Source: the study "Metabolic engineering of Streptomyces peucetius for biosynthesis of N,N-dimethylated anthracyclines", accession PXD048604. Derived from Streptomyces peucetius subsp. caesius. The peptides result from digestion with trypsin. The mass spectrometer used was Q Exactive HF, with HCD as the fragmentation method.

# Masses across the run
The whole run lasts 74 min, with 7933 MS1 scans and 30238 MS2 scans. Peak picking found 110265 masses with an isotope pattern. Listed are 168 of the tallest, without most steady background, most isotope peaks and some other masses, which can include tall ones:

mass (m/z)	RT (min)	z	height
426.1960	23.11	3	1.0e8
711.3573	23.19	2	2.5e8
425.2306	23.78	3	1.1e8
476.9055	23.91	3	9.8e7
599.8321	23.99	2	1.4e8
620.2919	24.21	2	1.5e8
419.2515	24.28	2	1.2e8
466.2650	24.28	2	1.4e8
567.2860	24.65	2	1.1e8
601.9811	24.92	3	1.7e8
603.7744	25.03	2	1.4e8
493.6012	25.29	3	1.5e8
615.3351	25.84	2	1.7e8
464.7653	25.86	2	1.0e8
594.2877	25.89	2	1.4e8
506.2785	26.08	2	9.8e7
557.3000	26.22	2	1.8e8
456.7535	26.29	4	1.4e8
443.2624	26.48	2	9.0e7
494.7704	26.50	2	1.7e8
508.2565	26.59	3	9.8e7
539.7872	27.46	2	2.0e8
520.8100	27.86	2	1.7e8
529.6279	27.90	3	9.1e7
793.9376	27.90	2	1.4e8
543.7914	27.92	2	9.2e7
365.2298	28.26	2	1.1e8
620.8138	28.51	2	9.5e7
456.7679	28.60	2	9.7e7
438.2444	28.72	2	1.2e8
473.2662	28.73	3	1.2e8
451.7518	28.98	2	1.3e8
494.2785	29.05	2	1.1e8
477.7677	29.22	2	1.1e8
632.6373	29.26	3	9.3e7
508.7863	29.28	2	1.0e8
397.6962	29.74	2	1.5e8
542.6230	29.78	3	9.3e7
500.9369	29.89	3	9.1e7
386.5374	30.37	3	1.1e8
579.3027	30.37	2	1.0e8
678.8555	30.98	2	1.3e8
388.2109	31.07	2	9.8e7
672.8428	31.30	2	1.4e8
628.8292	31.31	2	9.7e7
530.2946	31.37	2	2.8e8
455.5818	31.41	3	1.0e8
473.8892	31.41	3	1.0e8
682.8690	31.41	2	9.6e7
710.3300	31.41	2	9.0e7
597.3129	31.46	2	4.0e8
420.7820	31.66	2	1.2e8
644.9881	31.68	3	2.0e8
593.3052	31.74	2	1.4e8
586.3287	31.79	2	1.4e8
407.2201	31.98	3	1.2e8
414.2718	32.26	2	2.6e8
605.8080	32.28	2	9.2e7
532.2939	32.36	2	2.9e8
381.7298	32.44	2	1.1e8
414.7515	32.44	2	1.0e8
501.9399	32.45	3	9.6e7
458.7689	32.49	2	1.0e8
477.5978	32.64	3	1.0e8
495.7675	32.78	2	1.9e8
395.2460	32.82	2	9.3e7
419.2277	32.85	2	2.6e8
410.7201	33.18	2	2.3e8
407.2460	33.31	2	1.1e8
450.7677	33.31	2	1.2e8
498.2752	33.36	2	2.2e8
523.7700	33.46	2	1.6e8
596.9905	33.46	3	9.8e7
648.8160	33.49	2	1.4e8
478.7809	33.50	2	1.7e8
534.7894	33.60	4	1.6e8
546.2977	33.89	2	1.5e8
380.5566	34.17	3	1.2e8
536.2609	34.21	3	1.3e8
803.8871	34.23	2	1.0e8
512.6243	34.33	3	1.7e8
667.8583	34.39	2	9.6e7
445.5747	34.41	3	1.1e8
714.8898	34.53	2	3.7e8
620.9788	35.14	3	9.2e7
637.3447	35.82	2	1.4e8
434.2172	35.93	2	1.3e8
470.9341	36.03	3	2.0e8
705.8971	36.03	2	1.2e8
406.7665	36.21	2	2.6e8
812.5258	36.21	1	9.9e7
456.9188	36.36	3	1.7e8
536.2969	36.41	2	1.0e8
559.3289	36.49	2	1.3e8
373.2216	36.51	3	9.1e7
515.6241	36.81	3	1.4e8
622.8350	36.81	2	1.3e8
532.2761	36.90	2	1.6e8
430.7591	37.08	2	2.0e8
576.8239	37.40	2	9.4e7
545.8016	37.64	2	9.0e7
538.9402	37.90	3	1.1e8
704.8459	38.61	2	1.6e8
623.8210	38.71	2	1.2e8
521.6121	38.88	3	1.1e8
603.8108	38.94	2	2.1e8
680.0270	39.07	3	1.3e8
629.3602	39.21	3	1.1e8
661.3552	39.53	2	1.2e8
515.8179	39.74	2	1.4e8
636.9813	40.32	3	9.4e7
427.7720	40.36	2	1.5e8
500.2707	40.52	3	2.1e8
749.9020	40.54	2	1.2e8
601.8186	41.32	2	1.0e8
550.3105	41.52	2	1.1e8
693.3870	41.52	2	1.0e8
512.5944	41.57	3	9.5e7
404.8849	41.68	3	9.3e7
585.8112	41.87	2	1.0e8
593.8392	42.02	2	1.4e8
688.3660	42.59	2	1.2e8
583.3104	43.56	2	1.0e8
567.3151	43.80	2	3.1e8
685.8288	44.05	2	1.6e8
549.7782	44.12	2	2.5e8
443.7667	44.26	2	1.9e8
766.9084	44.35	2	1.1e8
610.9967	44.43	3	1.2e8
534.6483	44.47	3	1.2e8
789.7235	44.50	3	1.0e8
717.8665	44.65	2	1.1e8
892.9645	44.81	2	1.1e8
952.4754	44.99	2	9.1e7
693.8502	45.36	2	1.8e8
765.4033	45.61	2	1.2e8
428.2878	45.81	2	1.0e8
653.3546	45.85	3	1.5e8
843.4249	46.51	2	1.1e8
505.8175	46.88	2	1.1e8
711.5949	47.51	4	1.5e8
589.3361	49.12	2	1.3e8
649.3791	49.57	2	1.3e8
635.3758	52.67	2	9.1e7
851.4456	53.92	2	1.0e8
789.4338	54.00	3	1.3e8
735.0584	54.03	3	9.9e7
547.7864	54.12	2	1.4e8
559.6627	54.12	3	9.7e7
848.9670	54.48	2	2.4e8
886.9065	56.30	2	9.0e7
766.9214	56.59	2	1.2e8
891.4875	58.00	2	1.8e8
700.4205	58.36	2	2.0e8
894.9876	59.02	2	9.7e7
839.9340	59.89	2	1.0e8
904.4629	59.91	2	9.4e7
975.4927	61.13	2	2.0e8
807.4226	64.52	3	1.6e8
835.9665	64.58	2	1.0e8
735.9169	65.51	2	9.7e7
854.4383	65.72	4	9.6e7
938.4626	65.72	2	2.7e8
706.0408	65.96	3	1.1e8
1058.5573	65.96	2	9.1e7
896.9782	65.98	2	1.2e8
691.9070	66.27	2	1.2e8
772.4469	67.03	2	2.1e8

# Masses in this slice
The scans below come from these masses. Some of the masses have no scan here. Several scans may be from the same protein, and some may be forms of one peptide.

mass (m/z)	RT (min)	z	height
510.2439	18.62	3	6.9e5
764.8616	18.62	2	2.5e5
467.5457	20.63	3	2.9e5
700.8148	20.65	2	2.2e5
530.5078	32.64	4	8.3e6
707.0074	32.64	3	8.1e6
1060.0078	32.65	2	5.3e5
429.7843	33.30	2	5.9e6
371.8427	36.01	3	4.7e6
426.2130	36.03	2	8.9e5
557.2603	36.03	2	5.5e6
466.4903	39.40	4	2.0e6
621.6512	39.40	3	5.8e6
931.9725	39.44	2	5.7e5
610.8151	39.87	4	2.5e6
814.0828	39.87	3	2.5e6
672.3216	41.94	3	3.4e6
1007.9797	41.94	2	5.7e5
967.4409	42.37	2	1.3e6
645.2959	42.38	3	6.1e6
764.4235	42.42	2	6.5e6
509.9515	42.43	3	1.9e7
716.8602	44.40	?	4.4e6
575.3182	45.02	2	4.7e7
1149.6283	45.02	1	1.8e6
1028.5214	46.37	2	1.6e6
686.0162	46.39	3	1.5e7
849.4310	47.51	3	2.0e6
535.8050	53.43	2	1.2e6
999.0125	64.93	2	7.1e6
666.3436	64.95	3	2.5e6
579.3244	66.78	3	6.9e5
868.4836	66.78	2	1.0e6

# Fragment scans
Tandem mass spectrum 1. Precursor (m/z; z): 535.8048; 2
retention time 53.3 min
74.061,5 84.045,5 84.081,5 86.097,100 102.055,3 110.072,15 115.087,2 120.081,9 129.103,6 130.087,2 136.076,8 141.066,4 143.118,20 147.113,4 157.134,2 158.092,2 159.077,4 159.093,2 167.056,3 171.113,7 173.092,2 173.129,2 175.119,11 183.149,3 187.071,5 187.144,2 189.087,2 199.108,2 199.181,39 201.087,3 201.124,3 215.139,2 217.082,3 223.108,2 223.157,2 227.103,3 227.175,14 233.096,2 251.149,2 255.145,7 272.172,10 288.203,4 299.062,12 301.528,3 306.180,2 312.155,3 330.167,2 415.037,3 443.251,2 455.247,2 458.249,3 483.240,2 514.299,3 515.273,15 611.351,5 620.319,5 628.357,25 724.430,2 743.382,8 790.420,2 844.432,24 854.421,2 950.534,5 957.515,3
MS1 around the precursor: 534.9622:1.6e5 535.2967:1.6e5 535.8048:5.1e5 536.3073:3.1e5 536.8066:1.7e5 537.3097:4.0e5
Ions assigned: 175.119 is y1 +R | 272.172 is y2 +P | 458.249 is y3 +W | 515.273 is y4 +G | 628.357 is y5 +L | 743.382 is y6 +D | 844.432 is y7 +T | 957.515 is y8 +L | 227.175 is b2 +LL | 443.251 is b4 +TD | 158.092 is y1-NH3 | 255.145 is y2-NH3 | 199.181 is a2 | 143.118 is internal LG-CO | 171.113 is internal LG | 187.144 is internal LT-CO | 189.087 is internal TD-CO | 215.139 is internal LT | 217.082 is internal TD | 312.155 is internal LTD-H2O | 330.167 is internal LTD | 74.061 is imm T | 86.097 is imm L/I | 159.093 is imm W
First choice: LLTDLGWPR, probability 99%

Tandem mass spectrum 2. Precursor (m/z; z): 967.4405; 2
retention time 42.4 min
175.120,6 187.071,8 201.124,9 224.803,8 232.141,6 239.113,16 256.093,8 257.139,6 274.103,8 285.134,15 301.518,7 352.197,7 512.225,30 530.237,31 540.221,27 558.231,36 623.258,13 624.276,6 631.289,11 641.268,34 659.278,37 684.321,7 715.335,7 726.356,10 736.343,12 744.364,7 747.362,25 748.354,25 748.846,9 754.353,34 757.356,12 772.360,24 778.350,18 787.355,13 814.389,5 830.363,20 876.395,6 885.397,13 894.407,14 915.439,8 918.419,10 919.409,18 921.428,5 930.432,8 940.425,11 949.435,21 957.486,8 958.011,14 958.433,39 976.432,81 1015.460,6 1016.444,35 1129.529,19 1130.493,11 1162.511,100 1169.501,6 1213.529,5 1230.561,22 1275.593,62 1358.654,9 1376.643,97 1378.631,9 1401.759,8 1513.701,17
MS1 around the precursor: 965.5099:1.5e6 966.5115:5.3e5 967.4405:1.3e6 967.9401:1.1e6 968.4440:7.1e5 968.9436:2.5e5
Ions assigned: 747.362 is y7 | 919.409 is y9 +GD | 976.432 is y10 +G | 1162.511 is y11 +W | 1275.593 is y12 +L | 1376.643 is y13 +T | 1513.701 is y14 +H | 757.356 is y14^2+ | 187.071 is b2 +EG | 274.103 is b3 +S | 558.231 is b5 +FH | 659.278 is b6 +T | 772.360 is b7 +L | 958.433 is b8 +W | 1015.460 is b9 +G | 787.355 is b14^2+ | 894.407 is b16^2+ +VD | 748.354 is y14-H2O^2+ | 748.846 is y14-NH3^2+ | 256.093 is b3-H2O | 540.221 is b5-H2O | 641.268 is b6-H2O | 754.353 is b7-H2O | 940.425 is b8-H2O | 1169.501 is b11-H2O | 778.350 is b14-H2O^2+ | 885.397 is b16-H2O^2+ | 530.237 is a5 | 744.364 is a7 | 239.113 is internal HT | 257.139 is internal FH-CO | 285.134 is internal FH | 352.197 is internal HTL
First choice: EGSFHTLWGGDRTEVDAG, probability 99%
Protein: 6-phosphogluconate dehydrogenase, decarboxylating (gndA, A0ABY6IFW0)

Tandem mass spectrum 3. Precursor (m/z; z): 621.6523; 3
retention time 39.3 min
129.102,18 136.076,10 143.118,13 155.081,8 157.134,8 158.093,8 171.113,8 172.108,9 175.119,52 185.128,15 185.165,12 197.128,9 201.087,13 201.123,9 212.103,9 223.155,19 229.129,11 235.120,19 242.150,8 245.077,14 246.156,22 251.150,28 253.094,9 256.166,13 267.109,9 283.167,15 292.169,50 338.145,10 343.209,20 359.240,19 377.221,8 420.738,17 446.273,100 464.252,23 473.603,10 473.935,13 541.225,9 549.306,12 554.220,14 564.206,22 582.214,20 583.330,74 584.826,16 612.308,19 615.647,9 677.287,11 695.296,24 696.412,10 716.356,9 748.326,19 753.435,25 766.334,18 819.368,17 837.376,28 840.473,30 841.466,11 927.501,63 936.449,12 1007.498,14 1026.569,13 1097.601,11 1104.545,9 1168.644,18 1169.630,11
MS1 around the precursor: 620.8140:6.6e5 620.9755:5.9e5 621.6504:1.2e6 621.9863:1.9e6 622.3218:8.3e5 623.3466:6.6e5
Ions assigned: 175.119 is y1 +R | 246.156 is y2 +A | 359.240 is y3 +L | 446.273 is y4 +S | 583.330 is y5 +H | 292.169 is y5^2+ | 696.412 is y6 +L | 753.435 is y7 +G | 377.221 is y7^2+ | 840.473 is y8 +S | 420.738 is y8^2+ | 927.501 is y9 +S | 464.252 is y9^2+ | 1026.569 is y10 +V | 1097.601 is y11 +A | 549.306 is y11^2+ | 1168.644 is y12 +A | 584.826 is y12^2+ | 245.077 is b2 +ED | 582.214 is b5 +AEH | 695.296 is b6 +L | 766.334 is b7 +A | 837.376 is b8 +A | 936.449 is b9 +V | 158.093 is y1-NH3 | 229.129 is y2-NH3 | 283.167 is y5-H2O^2+ | 564.206 is b5-H2O | 677.287 is b6-H2O | 748.326 is b7-H2O | 819.368 is b8-H2O | 554.220 is a5 | 615.647 is precursor-H2O^3+ | 143.118 is internal AV-CO | 157.134 is internal LA-CO | 171.113 is internal AV | 185.128 is internal LA | 201.087 is internal AE | 201.123 is internal SL | 223.155 is internal HL-CO | 242.150 is internal AAV | 251.150 is internal HL | 256.166 is internal LAA | 267.109 is internal EH | 338.145 is internal AEH
First choice: EDAEHLAAVSSGLHSLAR, probability 99%
Protein: Roadblock/LC7 domain-containing protein (OGH68_34595, A0ABY6IGF1)

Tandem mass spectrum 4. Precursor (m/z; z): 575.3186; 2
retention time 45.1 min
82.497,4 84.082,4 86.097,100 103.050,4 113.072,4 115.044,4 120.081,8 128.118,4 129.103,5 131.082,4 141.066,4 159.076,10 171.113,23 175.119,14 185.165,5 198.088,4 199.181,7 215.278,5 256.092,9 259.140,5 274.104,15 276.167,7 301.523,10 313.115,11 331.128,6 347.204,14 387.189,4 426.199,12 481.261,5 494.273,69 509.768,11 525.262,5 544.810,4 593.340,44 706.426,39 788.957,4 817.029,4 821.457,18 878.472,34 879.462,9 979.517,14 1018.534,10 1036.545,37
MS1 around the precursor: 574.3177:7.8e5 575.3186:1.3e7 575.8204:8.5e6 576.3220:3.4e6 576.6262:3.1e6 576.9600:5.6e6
Ions assigned: 175.119 is y1 +R | 276.167 is y2 +T | 347.204 is y3 +A | 494.273 is y4 +F | 593.340 is y5 +V | 706.426 is y6 +L | 821.457 is y7 +D | 878.472 is y8 +G | 979.517 is y9 +T | 1036.545 is y10 +G | 171.113 is b2 +IG | 259.140 is y2-NH3 | 481.261 is y9-H2O^2+ | 1018.534 is y10-H2O | 509.768 is y10-H2O^2+ | 426.199 is b5-H2O | 131.082 is internal GT-CO | 141.066 is internal GT-H2O | 159.076 is internal GT | 256.092 is internal TGD-H2O | 274.104 is internal TGD | 331.128 is internal GTGD | 387.189 is internal TGDL | 86.097 is imm L/I | 120.081 is imm F
First choice: IGTGDLVFATR, probability 99%
Protein: PhzF family phenazine biosynthesis protein (OGH68_30175, A0ABY6IEA9)

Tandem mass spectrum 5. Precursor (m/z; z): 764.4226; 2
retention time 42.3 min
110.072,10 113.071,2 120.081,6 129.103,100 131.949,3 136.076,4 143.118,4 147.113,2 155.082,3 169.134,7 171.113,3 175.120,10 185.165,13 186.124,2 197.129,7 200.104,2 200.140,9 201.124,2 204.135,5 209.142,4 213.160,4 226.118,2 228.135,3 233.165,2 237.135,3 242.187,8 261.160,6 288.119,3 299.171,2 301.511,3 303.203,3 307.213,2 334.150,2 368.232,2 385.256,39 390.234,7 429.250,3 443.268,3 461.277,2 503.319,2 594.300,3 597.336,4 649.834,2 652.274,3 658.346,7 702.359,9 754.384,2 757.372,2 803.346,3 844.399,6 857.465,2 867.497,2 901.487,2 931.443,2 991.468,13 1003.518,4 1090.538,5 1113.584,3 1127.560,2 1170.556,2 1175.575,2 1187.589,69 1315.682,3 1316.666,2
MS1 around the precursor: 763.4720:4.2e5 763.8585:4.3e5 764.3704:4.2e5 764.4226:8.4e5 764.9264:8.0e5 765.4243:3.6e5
Ions assigned: 175.120 is y1 +R | 385.256 is y3 +PI | 597.336 is y5 +PD | 757.372 is y6 +C[+57.0215] | 844.399 is y7 +S | 991.468 is y8 +F | 1090.538 is y9 +V | 1187.589 is y10 +P | 594.300 is y10^2+ | 1315.682 is y11 +K | 658.346 is y11^2+ | 213.160 is b2 +VL | 368.232 is y3-NH3 | 1170.556 is y10-NH3 | 649.834 is y11-NH3^2+ | 185.165 is a2 | 169.134 is internal PV-CO | 197.129 is internal PV | 242.187 is internal LK | 120.081 is imm F
First choice: VLKPVFSC[+57.0215]PDPIR, probability 99%

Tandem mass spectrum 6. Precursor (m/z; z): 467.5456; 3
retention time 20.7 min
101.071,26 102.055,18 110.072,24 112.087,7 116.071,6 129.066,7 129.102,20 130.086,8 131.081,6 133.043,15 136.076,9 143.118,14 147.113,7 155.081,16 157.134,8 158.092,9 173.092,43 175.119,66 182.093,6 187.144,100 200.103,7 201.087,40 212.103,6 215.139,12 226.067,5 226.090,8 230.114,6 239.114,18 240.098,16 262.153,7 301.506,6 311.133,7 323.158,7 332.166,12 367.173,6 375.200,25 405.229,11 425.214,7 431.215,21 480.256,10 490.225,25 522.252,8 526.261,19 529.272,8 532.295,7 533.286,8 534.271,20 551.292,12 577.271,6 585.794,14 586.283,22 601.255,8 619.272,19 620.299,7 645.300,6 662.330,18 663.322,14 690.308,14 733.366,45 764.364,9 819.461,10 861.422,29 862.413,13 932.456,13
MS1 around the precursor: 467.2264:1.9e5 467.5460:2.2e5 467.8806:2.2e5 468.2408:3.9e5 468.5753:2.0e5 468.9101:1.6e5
Ions assigned: 175.119 is y1 +R | 375.200 is y3 +AE | 490.225 is y4 +D | 619.272 is y5 +E | 690.308 is y6 +A | 129.066 is b2 +AG | 367.173 is b4 +HT | 480.256 is b5 +L | 551.292 is b6 +A | 158.092 is y1-NH3 | 601.255 is y5-H2O | 533.286 is b6-H2O | 764.364 is b8-H2O | 101.071 is a2 | 102.055 is imm E | 110.072 is imm H | 112.087 is imm R-NH3 | 133.043 is imm C(cam)
First choice: AGHTLAC[+57.0215]AEDAER, probability 99%
Protein: 1-acyl-sn-glycerol-3-phosphate acyltransferase (OGH68_20760, A0ABY6I9H8)
Apparently also in the isolation window: TLQQAPTHTSYR/3 at m/z 468.24, with 215.139 is b2 | 425.214 is y3 | 526.261 is y4 | 663.322 is y5 | 861.422 is y7 | 932.456 is y8

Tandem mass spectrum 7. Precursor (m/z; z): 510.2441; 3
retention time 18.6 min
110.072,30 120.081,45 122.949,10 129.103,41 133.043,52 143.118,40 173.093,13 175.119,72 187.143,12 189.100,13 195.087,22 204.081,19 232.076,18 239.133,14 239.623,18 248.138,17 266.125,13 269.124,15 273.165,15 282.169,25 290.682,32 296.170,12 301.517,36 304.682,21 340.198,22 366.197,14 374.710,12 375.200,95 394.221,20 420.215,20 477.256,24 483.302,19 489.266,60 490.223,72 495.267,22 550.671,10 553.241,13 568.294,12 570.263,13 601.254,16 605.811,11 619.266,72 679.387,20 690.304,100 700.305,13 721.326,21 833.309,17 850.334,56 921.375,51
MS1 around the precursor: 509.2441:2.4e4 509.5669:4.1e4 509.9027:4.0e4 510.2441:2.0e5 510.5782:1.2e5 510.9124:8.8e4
Against scan 6, this peptide measures about 128.10 Da heavier. The peaks in common include scan 6's y1, y3, y4, y5 and y6. Moved by the same mass: scan 6's b4 to 495.267 (b5 here), b6 to 679.387 (b7 here).
Ions assigned: 175.119 is y1 +R | 375.200 is y3 +AE | 490.223 is y4 +D | 619.266 is y5 +E | 690.304 is y6 +A | 850.334 is y7 +C[+57.0215] | 921.375 is y8 +A | 394.221 is b4 | 495.267 is b5 +T | 248.138 is b5^2+ | 304.682 is b6^2+ +L | 679.387 is b7 +A | 340.198 is b7^2+ | 420.215 is b8^2+ +C[+57.0215] | 601.254 is y5-H2O | 833.309 is y7-NH3 | 120.081 is b3-H2O^2+ | 189.100 is b4-NH3^2+ | 477.256 is b5-H2O | 239.133 is b5-H2O^2+ | 239.623 is b5-NH3^2+ | 296.170 is b6-NH3^2+ | 195.087 is internal GH | 204.081 is internal AC[+57.0215]-CO | 232.076 is internal AC[+57.0215] | 266.125 is internal AGH | 110.072 is imm H | 133.043 is imm C(cam)
First choice: KAGHTLAC[+57.0215]AEDAER, probability 99%
Protein: 1-acyl-sn-glycerol-3-phosphate acyltransferase (OGH68_20760, A0ABY6I9H8)

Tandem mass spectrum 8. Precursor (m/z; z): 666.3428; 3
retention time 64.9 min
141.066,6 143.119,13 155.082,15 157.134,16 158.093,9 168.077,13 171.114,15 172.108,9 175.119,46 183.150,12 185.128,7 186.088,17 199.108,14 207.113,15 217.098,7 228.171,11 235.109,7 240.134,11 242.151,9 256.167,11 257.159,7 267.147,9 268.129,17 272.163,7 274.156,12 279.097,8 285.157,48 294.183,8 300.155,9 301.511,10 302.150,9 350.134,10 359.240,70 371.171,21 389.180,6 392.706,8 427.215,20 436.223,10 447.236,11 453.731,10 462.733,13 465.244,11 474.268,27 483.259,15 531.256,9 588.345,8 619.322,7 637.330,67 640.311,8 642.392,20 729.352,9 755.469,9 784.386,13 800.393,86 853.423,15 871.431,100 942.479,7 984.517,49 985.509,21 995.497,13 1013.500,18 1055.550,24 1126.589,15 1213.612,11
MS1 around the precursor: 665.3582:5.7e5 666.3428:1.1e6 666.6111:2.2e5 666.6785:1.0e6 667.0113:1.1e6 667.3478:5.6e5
Ions assigned: 175.119 is y1 +R | 359.240 is y3 +AL | 474.268 is y4 +D | 800.393 is y6 +YY | 436.223 is y7^2+ +A | 984.517 is y8 +L | 1055.550 is y9 +A | 1213.612 is y11 +SA | 186.088 is b2 +QG | 285.157 is b3 +V | 483.259 is b5 +PT | 637.330 is b7 +PG | 871.431 is b9 +FS | 942.479 is b10 +A | 1013.500 is b11 +A | 1126.589 is b12 +L | 427.215 is y7-H2O^2+ | 168.077 is b2-H2O | 267.147 is b3-H2O | 268.129 is b3-NH3 | 465.244 is b5-H2O | 619.322 is b7-H2O | 853.423 is b9-H2O | 995.497 is b11-H2O | 158.093 is a2 | 257.159 is a3 | 985.509 is a11 | 155.082 is internal PG | 157.134 is internal AL-CO | 171.114 is internal PT-CO | 185.128 is internal AL | 199.108 is internal PT | 207.113 is internal FS-CO | 217.098 is internal FS-H2O | 235.109 is internal FS | 256.167 is internal AAL | 279.097 is internal YD | 300.155 is internal DAL | 302.150 is internal PGF | 350.134 is internal YDA | 389.180 is internal PGFS | 531.256 is internal PGFSAA
First choice: QGVPTPGFSAALAYYDALR, probability 99%
Protein: 6-phosphogluconate dehydrogenase, decarboxylating (gndA, A0ABY6IFW0)

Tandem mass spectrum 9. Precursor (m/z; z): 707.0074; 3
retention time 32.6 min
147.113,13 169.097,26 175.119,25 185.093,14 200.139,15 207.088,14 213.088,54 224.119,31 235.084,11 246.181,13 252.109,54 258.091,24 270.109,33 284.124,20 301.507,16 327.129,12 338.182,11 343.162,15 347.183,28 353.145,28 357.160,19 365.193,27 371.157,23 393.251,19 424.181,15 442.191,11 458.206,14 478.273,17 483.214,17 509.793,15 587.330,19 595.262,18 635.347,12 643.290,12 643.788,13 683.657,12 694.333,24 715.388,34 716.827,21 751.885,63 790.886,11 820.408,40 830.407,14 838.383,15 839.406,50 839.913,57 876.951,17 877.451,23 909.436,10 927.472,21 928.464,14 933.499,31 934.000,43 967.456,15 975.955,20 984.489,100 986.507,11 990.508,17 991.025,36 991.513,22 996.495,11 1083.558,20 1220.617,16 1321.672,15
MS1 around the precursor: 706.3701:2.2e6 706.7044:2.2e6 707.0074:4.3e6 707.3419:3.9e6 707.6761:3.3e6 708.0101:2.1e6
Ions assigned: 147.113 is y1 +K | 246.181 is y2 +V | 393.251 is y3 +F | 587.330 is y5 +GH | 715.388 is y7 +GA | 830.407 is y8 +D | 927.472 is y9 +P | 984.489 is y10 +G | 1083.558 is y11 +V | 1220.617 is y12 +H | 1321.672 is y13 +T | 790.886 is y15^2+ +C[+57.0215]V | 839.406 is y16^2+ +P | 975.955 is y19^2+ +DGT | 169.097 is b2 +AP | 284.124 is b3 +D | 442.191 is b5 +GT | 967.456 is y10-NH3 | 909.436 is y18-H2O^2+ | 424.181 is b5-H2O | 270.109 is internal PDG | 327.129 is internal GPDG | 338.182 is internal VTH | 357.160 is internal PC[+57.0215]V | 371.157 is internal PDGT | 458.206 is internal TPC[+57.0215]V | 595.262 is internal PC[+57.0215]VTH | 694.333 is internal PC[+57.0215]VTHV | 839.913 is y16^2+ iso1
First choice: APDGTPC[+57.0215]VTHVGPDGAGHFVK, probability 99%
Protein: 6-phosphogluconate dehydrogenase, decarboxylating (gndA, A0ABY6IFW0)

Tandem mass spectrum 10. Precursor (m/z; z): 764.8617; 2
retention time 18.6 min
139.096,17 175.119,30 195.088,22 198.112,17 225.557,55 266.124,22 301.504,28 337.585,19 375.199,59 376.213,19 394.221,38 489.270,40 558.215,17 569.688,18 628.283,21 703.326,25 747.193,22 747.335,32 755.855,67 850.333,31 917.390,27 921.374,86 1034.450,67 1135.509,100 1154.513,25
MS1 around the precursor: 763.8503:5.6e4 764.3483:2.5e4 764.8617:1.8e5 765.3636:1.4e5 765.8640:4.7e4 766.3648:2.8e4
The same neutral mass as scan 7, at another charge and at about the same time. Recurring here: scan 7's b4, y1, y3, y7 and y8.
Ions assigned: 175.119 is y1 +R | 375.199 is y3 +AE | 850.333 is y7 | 921.374 is y8 +A | 1034.450 is y9 +L | 1135.509 is y10 +T | 394.221 is b4 | 1154.513 is b11 | 628.283 is y11-NH3^2+ | 376.213 is b4-H2O | 755.855 is precursor-H2O^2+ | 195.088 is internal GH | 266.124 is internal AGH
First choice: KAGHTLAC[+57.0215]AEDAER, probability 90%
Protein: 1-acyl-sn-glycerol-3-phosphate acyltransferase (OGH68_20760, A0ABY6I9H8)

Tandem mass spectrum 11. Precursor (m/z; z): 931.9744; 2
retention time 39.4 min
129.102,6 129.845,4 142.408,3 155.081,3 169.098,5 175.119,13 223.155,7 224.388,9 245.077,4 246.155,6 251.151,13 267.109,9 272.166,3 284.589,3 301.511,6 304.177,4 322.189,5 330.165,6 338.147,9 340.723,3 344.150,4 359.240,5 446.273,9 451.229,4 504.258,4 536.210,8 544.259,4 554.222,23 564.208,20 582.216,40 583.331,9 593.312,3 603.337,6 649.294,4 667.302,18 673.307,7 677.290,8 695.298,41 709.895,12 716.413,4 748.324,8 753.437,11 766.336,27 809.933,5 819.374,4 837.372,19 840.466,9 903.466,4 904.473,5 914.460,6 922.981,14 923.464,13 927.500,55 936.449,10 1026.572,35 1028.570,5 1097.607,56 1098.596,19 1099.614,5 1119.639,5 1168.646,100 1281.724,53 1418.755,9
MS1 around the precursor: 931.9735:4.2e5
Same neutral mass as scan 3, at another charge and at about the same time. The peaks in common include scan 3's y4, y5, y7, y8, y9, y10, y11 and y12.
Ions assigned: 175.119 is y1 +R | 246.155 is y2 +A | 359.240 is y3 +L | 446.273 is y4 +S | 583.331 is y5 +H | 753.437 is y7 +GL | 840.466 is y8 +S | 927.500 is y9 +S | 1026.572 is y10 +V | 1097.607 is y11 +A | 1168.646 is y12 +A | 1281.724 is y13 +L | 709.895 is y14^2+ +H | 809.933 is y16^2+ +AE | 245.077 is b2 +ED | 582.216 is b5 +AEH | 695.298 is b6 +L | 766.336 is b7 +A | 837.372 is b8 +A | 936.449 is b9 +V | 564.208 is b5-H2O | 677.290 is b6-H2O | 748.324 is b7-H2O | 554.222 is a5 | 667.302 is a6 | 923.464 is precursor-NH3^2+ | 223.155 is internal HL-CO | 251.151 is internal HL | 267.109 is internal EH | 322.189 is internal HLA | 338.147 is internal AEH | 451.229 is internal AEHL
First choice: EDAEHLAAVSSGLHSLAR, probability 99%
Protein: Roadblock/LC7 domain-containing protein (OGH68_34595, A0ABY6IGF1)

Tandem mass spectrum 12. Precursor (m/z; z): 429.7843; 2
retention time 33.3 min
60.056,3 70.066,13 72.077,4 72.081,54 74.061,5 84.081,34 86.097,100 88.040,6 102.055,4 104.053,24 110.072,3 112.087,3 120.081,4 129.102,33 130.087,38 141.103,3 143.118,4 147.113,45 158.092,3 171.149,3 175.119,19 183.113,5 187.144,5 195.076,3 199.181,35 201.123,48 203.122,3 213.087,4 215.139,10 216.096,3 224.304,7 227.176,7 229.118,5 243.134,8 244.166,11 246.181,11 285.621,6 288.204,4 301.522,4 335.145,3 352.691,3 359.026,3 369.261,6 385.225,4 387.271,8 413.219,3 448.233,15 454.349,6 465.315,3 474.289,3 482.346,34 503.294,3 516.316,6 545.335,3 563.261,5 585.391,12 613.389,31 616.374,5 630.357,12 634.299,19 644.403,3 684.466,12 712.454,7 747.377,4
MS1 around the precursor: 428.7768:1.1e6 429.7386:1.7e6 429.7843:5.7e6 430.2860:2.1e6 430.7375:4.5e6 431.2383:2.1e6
Ions assigned: 147.113 is y1 +K | 246.181 is y2 +V | 369.261 is b3 +RLV | 482.346 is b4 +I | 613.389 is b5 +M | 712.454 is b6 +V | 129.102 is y1-H2O | 130.087 is y1-NH3 | 465.315 is b4-NH3 | 454.349 is a4 | 585.391 is a5 | 72.081 is imm V | 84.081 is imm K-NH3 | 86.097 is imm L/I | 104.053 is imm M | 112.087 is imm R-NH3
First choice: RLVIMVK, probability 85%; another sequence or form, probability 15%
Protein: 6-phosphogluconate dehydrogenase, decarboxylating (gndA, A0ABY6IFW0)
Apparently also in the isolation window: LLADIC[+57.0215]R/2 at m/z 430.74, with 175.119 is y1 | 227.176 is b2 | 448.233 is y3 | 563.261 is y4 | 634.299 is y5 | 747.377 is y6

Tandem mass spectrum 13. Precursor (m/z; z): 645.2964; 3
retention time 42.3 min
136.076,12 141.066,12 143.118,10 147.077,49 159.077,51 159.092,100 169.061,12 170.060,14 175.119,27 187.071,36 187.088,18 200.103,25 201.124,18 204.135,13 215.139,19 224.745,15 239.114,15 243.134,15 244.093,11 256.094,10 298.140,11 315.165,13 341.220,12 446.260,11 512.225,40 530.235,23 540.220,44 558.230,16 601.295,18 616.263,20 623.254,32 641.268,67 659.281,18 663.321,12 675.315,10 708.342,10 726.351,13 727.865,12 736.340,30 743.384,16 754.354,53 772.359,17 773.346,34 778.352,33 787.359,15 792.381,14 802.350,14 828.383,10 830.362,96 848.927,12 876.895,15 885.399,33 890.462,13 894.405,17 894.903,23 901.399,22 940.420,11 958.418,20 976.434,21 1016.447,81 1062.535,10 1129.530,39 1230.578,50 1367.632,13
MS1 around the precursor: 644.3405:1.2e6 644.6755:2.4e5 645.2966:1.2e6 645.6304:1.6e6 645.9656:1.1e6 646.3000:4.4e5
Same neutral mass as scan 2, at another charge and at about the same time. The peaks in common include that scan's b2, b5, b6, b7, b14^2+, b16^2+ and y10.
Ions assigned: 147.077 is y2 +AG | 976.434 is y10 | 187.071 is b2 +EG | 558.230 is b5 +SFH | 659.281 is b6 +T | 772.359 is b7 +L | 787.359 is b14^2+ | 894.405 is b16^2+ +VD | 244.093 is y3-H2O | 901.399 is y9-H2O | 958.418 is y10-H2O | 169.061 is b2-H2O | 256.094 is b3-H2O | 540.220 is b5-H2O | 641.268 is b6-H2O | 754.354 is b7-H2O | 778.352 is b14-H2O^2+ | 828.383 is b15-NH3^2+ | 885.399 is b16-H2O^2+ | 159.077 is a2 | 530.235 is a5 | 215.139 is internal TL | 239.114 is internal HT | 159.092 is imm W | 894.903 is b16^2+ iso1
First choice: EGSFHTLWGGDRTEVDAG, probability 90%
Protein: 6-phosphogluconate dehydrogenase, decarboxylating (gndA, A0ABY6IFW0)

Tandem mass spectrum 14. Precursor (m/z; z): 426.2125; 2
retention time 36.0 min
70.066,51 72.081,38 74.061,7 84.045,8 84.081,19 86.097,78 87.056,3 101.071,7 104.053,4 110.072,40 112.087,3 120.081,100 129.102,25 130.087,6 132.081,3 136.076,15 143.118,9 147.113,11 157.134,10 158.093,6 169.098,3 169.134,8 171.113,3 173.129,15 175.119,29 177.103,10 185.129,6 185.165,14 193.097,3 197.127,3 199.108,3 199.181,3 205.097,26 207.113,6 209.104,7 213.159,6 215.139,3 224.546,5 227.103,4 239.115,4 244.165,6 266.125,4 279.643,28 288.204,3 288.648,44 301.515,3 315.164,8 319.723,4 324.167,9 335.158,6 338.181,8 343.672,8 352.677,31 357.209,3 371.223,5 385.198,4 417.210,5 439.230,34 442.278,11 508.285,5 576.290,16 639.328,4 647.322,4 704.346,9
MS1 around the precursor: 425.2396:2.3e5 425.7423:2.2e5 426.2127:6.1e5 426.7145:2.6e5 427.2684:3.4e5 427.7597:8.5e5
Ions assigned: 175.119 is y1 +R | 338.181 is y2 +Y | 439.230 is y3 +T | 576.290 is y4 +H | 288.648 is y4^2+ | 647.322 is y5 +A | 324.167 is y5^2+ | 704.346 is y6 +G | 352.677 is y6^2+ | 205.097 is b2 +FG | 158.093 is y1-NH3 | 279.643 is y4-H2O^2+ | 315.164 is y5-H2O^2+ | 343.672 is y6-H2O^2+ | 177.103 is a2 | 417.210 is precursor-H2O^2+ | 209.104 is internal AH | 239.115 is internal HT | 266.125 is internal GAH | 74.061 is imm T | 110.072 is imm H | 112.087 is imm R-NH3 | 120.081 is imm F | 136.076 is imm Y
First choice: FGAHTYR, probability 99%
Protein: 6-phosphogluconate dehydrogenase, decarboxylating (gndA, A0ABY6IFW0)

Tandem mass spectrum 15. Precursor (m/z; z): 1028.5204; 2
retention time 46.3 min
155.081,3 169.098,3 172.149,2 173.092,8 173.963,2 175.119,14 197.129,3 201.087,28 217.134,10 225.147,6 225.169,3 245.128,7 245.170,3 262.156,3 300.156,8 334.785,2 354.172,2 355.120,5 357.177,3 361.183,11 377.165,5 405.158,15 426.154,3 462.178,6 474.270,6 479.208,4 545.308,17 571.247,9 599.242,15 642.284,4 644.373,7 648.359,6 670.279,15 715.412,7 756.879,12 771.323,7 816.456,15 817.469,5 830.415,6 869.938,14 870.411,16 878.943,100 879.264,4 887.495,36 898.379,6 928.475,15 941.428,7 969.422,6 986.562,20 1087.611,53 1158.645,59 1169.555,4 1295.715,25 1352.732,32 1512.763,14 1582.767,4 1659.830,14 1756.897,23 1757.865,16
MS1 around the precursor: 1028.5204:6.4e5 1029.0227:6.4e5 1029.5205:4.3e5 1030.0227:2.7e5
Ions assigned: 175.119 is y1 +R | 361.183 is y3 +GE | 474.270 is y4 +L | 545.308 is y5 +A | 644.373 is y6 +V | 715.412 is y7 +A | 816.456 is y8 +T | 887.495 is y9 +A | 986.562 is y10 +V | 1087.611 is y11 +T | 1158.645 is y12 +A | 1295.715 is y13 +H | 648.359 is y13^2+ | 1352.732 is y14 +G | 1512.763 is y15 +C[+57.0215] | 756.879 is y15^2+ | 1659.830 is y16 +F | 830.415 is y16^2+ | 1756.897 is y17 +P | 878.943 is y17^2+ | 928.475 is y18^2+ +V | 201.087 is b2 +AE | 300.156 is b3 +V | 898.379 is b8 | 969.422 is b9 +A | 1169.555 is b11 +TV | 1582.767 is b16 | 869.938 is y17-H2O^2+ | 173.092 is a2 | 941.428 is a9 | 197.129 is internal VP | 217.134 is internal PF-CO | 245.128 is internal PF | 355.120 is internal C[+57.0215]GH | 405.158 is internal PFC[+57.0215] | 426.154 is internal C[+57.0215]GHA | 462.178 is internal PFC[+57.0215]G | 599.242 is internal PFC[+57.0215]GH | 670.279 is internal PFC[+57.0215]GHA
First choice: AEVPFC[+57.0215]GHATVATAVALGER, probability 99%
Protein: PhzF family phenazine biosynthesis protein (OGH68_30175, A0ABY6IEA9)

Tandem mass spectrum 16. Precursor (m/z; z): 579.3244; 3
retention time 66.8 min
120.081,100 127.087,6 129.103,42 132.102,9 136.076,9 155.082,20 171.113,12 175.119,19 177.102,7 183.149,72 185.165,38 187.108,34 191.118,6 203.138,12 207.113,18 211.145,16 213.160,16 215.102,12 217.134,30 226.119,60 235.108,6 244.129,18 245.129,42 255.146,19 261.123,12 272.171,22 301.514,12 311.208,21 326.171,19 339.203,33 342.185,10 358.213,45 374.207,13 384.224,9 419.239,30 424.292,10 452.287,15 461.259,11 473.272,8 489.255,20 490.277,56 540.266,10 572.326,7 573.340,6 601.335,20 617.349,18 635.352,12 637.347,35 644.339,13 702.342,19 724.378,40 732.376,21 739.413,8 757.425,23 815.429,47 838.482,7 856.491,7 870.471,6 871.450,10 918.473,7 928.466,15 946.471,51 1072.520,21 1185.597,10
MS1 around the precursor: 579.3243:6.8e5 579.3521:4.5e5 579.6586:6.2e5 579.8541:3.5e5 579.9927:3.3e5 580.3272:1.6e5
Ions assigned: 175.119 is y1 +R | 272.171 is y2 +P | 419.239 is y3 +F | 490.277 is y4 +A | 637.347 is y5 +F | 724.378 is y6 +S | 871.450 is y7 +F | 928.466 is y8 +G | 1072.520 is y10 +GS | 1185.597 is y11 +L | 213.160 is b2 +VL | 255.146 is y2-NH3 | 185.165 is a2 | 226.119 is internal PGA | 339.203 is internal LPGA | 452.287 is internal PGALL | 120.081 is imm F
First choice: VLPGALLGSGFSFAFPR, probability 99%

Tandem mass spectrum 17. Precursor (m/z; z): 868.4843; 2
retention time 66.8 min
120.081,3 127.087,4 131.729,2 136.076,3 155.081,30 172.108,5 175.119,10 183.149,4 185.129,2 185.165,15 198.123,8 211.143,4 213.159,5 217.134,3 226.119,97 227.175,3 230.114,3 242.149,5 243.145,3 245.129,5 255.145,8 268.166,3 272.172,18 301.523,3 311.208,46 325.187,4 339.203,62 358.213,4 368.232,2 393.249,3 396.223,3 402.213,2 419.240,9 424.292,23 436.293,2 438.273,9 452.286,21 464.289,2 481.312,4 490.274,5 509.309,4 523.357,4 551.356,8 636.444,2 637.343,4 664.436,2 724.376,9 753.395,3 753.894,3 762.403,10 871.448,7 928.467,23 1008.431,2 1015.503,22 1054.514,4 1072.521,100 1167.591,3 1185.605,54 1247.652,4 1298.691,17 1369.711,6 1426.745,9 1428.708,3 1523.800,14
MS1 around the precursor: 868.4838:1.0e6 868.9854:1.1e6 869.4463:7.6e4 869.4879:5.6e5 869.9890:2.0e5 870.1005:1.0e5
The same neutral mass as scan 16, in a different charge state and at about the same time. Shared peaks include that scan's y3, y4, y5, y6, y7, y8, y10 and y11.
Ions assigned: 175.119 is y1 +R | 272.172 is y2 +P | 419.240 is y3 +F | 490.274 is y4 +A | 637.343 is y5 +F | 724.376 is y6 +S | 871.448 is y7 +F | 928.467 is y8 +G | 1015.503 is y9 +S | 1072.521 is y10 +G | 1185.605 is y11 +L | 1298.691 is y12 +L | 1369.711 is y13 +A | 1426.745 is y14 +G | 1523.800 is y15 +P | 762.403 is y15^2+ | 213.159 is b2 +VL | 438.273 is b5 +PGA | 551.356 is b6 +L | 664.436 is b7 +L | 255.145 is y2-NH3 | 402.213 is y3-NH3 | 1054.514 is y10-H2O | 1167.591 is y11-H2O | 753.395 is y15-H2O^2+ | 753.894 is y15-NH3^2+ | 185.165 is a2 | 523.357 is a6 | 636.444 is a7 | 127.087 is internal PG-CO | 155.081 is internal PG | 183.149 is internal LP-CO | 185.129 is internal AL | 211.143 is internal LP | 217.134 is internal FP-CO | 226.119 is internal PGA | 227.175 is internal LL | 242.149 is internal GAL | 245.129 is internal FP | 268.166 is internal LPG | 339.203 is internal LPGA | 452.286 is internal PGALL | 509.309 is internal PGALLG | 120.081 is imm F
First choice: VLPGALLGSGFSFAFPR, probability 99%

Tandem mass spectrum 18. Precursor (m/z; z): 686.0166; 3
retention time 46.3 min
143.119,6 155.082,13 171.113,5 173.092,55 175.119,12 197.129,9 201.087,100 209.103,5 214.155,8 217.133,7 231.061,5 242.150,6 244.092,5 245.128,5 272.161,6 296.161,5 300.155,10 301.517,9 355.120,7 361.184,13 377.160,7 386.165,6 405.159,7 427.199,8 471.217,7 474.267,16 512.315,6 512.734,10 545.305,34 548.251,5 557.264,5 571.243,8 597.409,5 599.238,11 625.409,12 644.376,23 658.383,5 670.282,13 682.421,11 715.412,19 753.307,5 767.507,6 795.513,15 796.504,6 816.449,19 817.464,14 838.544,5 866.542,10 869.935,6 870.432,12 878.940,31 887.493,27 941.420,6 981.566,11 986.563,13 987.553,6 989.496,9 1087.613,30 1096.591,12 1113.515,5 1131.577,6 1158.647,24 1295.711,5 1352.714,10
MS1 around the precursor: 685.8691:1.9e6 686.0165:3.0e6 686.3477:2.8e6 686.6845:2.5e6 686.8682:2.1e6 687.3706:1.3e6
Same neutral mass as scan 15, in a different charge state and at about the same time. Recurring here: scan 15's y8, y9, y10, y11, y12, y13, y14 and y17^2+.
Ions assigned: 175.119 is y1 +R | 361.184 is y3 +GE | 474.267 is y4 +L | 545.305 is y5 +A | 644.376 is y6 +V | 715.412 is y7 +A | 816.449 is y8 +T | 887.493 is y9 +A | 986.563 is y10 +V | 1087.613 is y11 +T | 1158.647 is y12 +A | 1295.711 is y13 +H | 1352.714 is y14 +G | 878.940 is y17^2+ +PFC[+57.0215] | 201.087 is b2 +AE | 300.155 is b3 +V | 869.935 is y17-H2O^2+ | 870.432 is y17-NH3^2+ | 173.092 is a2 | 272.161 is a3 | 143.119 is internal VA-CO | 171.113 is internal VA | 197.129 is internal VP | 209.103 is internal HA | 217.133 is internal PF-CO | 242.150 is internal AVA | 245.128 is internal PF | 355.120 is internal C[+57.0215]GH | 405.159 is internal PFC[+57.0215] | 599.238 is internal PFC[+57.0215]GH
First choice: AEVPFC[+57.0215]GHATVATAVALGER, probability 99%
Protein: PhzF family phenazine biosynthesis protein (OGH68_30175, A0ABY6IEA9)
Apparently also in the isolation window: IRELLGLADDQGA/2 at m/z 685.87, with 682.421 is b6 | 795.513 is b7 | 866.542 is b8 | 981.566 is b9

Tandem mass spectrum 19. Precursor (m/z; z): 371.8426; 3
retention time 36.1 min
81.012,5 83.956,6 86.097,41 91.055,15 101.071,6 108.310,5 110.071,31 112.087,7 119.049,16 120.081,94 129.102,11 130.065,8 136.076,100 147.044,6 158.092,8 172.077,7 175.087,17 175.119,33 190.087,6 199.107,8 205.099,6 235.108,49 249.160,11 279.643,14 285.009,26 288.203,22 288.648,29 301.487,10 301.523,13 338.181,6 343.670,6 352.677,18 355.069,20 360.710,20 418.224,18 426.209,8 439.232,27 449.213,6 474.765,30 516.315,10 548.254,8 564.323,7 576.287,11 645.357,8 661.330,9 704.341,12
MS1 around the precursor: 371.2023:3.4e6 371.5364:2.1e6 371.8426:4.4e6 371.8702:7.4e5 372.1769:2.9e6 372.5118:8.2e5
Relative to scan 14, this peptide measures about 262.10 Da heavier. The two peak together, so the shorter may have broken off the longer in the ion source. Recurring here: that scan's y1, y2, y3, y4, y4^2+, y6 and y6^2+.
Ions assigned: 175.119 is y1 +R | 338.181 is y2 +Y | 439.232 is y3 +T | 576.287 is y4 +H | 288.648 is y4^2+ | 704.341 is y6 +GA | 352.677 is y6^2+ | 426.209 is y7^2+ +F | 158.092 is y1-NH3 | 279.643 is y4-H2O^2+ | 343.670 is y6-H2O^2+ | 235.108 is a2 | 205.099 is internal FG | 110.071 is imm H | 112.087 is imm R-NH3 | 120.081 is imm F | 136.076 is imm Y
First choice: DFFGAHTYR, probability 99%
Protein: 6-phosphogluconate dehydrogenase, decarboxylating (gndA, A0ABY6IFW0)

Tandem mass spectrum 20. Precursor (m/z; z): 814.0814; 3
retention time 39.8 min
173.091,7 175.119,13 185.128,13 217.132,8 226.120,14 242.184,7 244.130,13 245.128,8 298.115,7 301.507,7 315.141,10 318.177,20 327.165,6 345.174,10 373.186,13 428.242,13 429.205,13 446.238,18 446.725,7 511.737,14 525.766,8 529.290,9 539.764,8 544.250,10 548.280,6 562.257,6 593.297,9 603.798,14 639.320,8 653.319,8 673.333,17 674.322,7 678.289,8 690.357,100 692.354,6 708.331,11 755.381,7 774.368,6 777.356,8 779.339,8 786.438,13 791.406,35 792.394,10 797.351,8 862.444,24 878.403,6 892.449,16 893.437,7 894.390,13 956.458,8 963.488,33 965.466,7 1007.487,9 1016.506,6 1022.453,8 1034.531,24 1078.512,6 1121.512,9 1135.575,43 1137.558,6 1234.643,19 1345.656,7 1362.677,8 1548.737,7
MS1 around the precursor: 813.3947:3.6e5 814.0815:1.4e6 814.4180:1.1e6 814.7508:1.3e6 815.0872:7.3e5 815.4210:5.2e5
Ions assigned: 318.177 is y3 +GNK | 446.238 is y4 +Q | 593.297 is y5 +F | 690.357 is y6 +P | 791.406 is y7 +T | 862.444 is y8 +A | 963.488 is y9 +T | 1034.531 is y10 +A | 1135.575 is y11 +T | 1234.643 is y12 +V | 1362.677 is y13 +Q | 956.458 is y17^2+ | 185.128 is b2 +AI | 428.242 is b4 +KD | 529.290 is b5 +T | 755.381 is b7 +PE | 892.449 is b8 +H | 446.725 is b8^2+ | 1078.512 is b9 +W | 539.764 is b9^2+ | 603.798 is b10^2+ +Q | 244.130 is y2-NH3 | 429.205 is y4-NH3 | 673.333 is y6-NH3 | 774.368 is y7-NH3 | 1016.506 is y10-H2O | 1345.656 is y13-NH3 | 173.091 is internal TA | 217.132 is internal PF-CO | 242.184 is internal IK | 245.128 is internal PF | 327.165 is internal KDT-H2O | 345.174 is internal KDT | 373.186 is internal PFQ | 544.250 is internal PFQGN
First choice: AIKDTPEHWQVTATATPFQGNK, probability 99%

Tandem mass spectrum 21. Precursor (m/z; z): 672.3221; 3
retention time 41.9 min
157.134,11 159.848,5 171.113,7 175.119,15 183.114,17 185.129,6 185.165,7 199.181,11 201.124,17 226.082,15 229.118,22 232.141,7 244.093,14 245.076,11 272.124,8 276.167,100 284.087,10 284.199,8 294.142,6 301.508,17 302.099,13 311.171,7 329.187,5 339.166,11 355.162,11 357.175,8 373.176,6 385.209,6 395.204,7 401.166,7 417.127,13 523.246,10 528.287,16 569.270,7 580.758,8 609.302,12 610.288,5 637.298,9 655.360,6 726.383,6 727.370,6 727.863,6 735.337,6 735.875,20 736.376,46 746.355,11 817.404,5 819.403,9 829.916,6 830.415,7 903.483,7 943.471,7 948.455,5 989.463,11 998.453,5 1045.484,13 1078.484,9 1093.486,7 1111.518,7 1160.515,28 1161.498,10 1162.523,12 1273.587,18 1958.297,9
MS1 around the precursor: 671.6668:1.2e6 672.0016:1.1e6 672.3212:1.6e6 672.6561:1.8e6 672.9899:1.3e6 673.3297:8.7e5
Ions assigned: 175.119 is y1 +R | 276.167 is y2 +T | 609.302 is y5 +FAD | 746.355 is y6 +H | 817.404 is y7 +A | 1045.484 is y10 +GGN | 523.246 is y10^2+ | 1160.515 is y11 +D | 580.758 is y11^2+ | 1273.587 is y12 +I | 637.298 is y12^2+ | 229.118 is b2 +LD | 373.176 is y3-H2O | 201.124 is a2 | 272.124 is internal GDV | 284.087 is internal DEG-H2O | 302.099 is internal DEG | 385.209 is internal GDVI | 401.166 is internal EGDV | 417.127 is internal DEGD
First choice: LDEGDVIIDGGNAHFADTR, probability 99%
Protein: 6-phosphogluconate dehydrogenase, decarboxylating (gndA, A0ABY6IFW0)

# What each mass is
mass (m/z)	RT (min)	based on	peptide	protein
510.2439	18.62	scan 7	KAGHTLAC[+57.0215]AEDAER	1-acyl-sn-glycerol-3-phosphate acyltransferase (A0ABY6I9H8)
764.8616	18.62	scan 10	KAGHTLAC[+57.0215]AEDAER	1-acyl-sn-glycerol-3-phosphate acyltransferase (A0ABY6I9H8)
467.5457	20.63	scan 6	AGHTLAC[+57.0215]AEDAER	1-acyl-sn-glycerol-3-phosphate acyltransferase (A0ABY6I9H8)
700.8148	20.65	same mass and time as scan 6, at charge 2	AGHTLAC[+57.0215]AEDAER	1-acyl-sn-glycerol-3-phosphate acyltransferase (A0ABY6I9H8)
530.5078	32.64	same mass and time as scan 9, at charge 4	APDGTPC[+57.0215]VTHVGPDGAGHFVK	gndA
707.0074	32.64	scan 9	APDGTPC[+57.0215]VTHVGPDGAGHFVK	gndA
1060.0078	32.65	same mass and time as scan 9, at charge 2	APDGTPC[+57.0215]VTHVGPDGAGHFVK	gndA
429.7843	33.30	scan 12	RLVIMVK	gndA
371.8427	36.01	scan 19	DFFGAHTYR	gndA
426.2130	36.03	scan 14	FGAHTYR	gndA
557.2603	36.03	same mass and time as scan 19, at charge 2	DFFGAHTYR	gndA
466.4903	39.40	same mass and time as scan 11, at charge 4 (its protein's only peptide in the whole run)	EDAEHLAAVSSGLHSLAR	Roadblock/LC7 domain-containing protein (A0ABY6IGF1) (rests on one peptide)
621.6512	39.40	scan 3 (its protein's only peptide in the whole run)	EDAEHLAAVSSGLHSLAR	Roadblock/LC7 domain-containing protein (A0ABY6IGF1) (rests on one peptide)
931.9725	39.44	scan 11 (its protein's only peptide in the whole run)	EDAEHLAAVSSGLHSLAR	Roadblock/LC7 domain-containing protein (A0ABY6IGF1) (rests on one peptide)
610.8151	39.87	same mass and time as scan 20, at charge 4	AIKDTPEHWQVTATATPFQGNK	-
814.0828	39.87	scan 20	AIKDTPEHWQVTATATPFQGNK	-
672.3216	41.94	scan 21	LDEGDVIIDGGNAHFADTR	gndA
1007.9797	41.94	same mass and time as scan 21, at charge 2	LDEGDVIIDGGNAHFADTR	gndA
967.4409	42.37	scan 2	EGSFHTLWGGDRTEVDAG	gndA
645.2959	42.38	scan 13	EGSFHTLWGGDRTEVDAG	gndA
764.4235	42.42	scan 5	VLKPVFSC[+57.0215]PDPIR	-
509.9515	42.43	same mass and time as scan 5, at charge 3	VLKPVFSC[+57.0215]PDPIR	-
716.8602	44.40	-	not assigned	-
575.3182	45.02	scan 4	IGTGDLVFATR	PhzF family phenazine biosynthesis protein (A0ABY6IEA9)
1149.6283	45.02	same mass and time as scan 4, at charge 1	IGTGDLVFATR	PhzF family phenazine biosynthesis protein (A0ABY6IEA9)
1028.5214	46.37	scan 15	AEVPFC[+57.0215]GHATVATAVALGER	PhzF family phenazine biosynthesis protein (A0ABY6IEA9)
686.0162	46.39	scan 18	AEVPFC[+57.0215]GHATVATAVALGER	PhzF family phenazine biosynthesis protein (A0ABY6IEA9)
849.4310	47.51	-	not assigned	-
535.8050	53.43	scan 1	LLTDLGWPR	-
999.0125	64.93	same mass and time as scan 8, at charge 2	QGVPTPGFSAALAYYDALR	gndA
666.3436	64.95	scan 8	QGVPTPGFSAALAYYDALR	gndA
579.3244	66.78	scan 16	VLPGALLGSGFSFAFPR	-
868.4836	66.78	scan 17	VLPGALLGSGFSFAFPR	-

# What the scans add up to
- Scans 2, 8, 9, 12, 13, 14, 19 and 21: 7 peptides of 6-phosphogluconate dehydrogenase, decarboxylating (gndA, A0ABY6IFW0). These scans cover residues 71-77, 93-111, 165-185, 418-436, 450-458 and 463-480 of its 480 residues.
- Scans 4, 15 and 18: 2 peptides of PhzF family phenazine biosynthesis protein (OGH68_30175, A0ABY6IEA9). These scans cover residues 76-106 of its 288 residues.
- Scans 6, 7 and 10: 2 peptides of 1-acyl-sn-glycerol-3-phosphate acyltransferase (OGH68_20760, A0ABY6I9H8). These scans cover residues 233-246 of its 395 residues.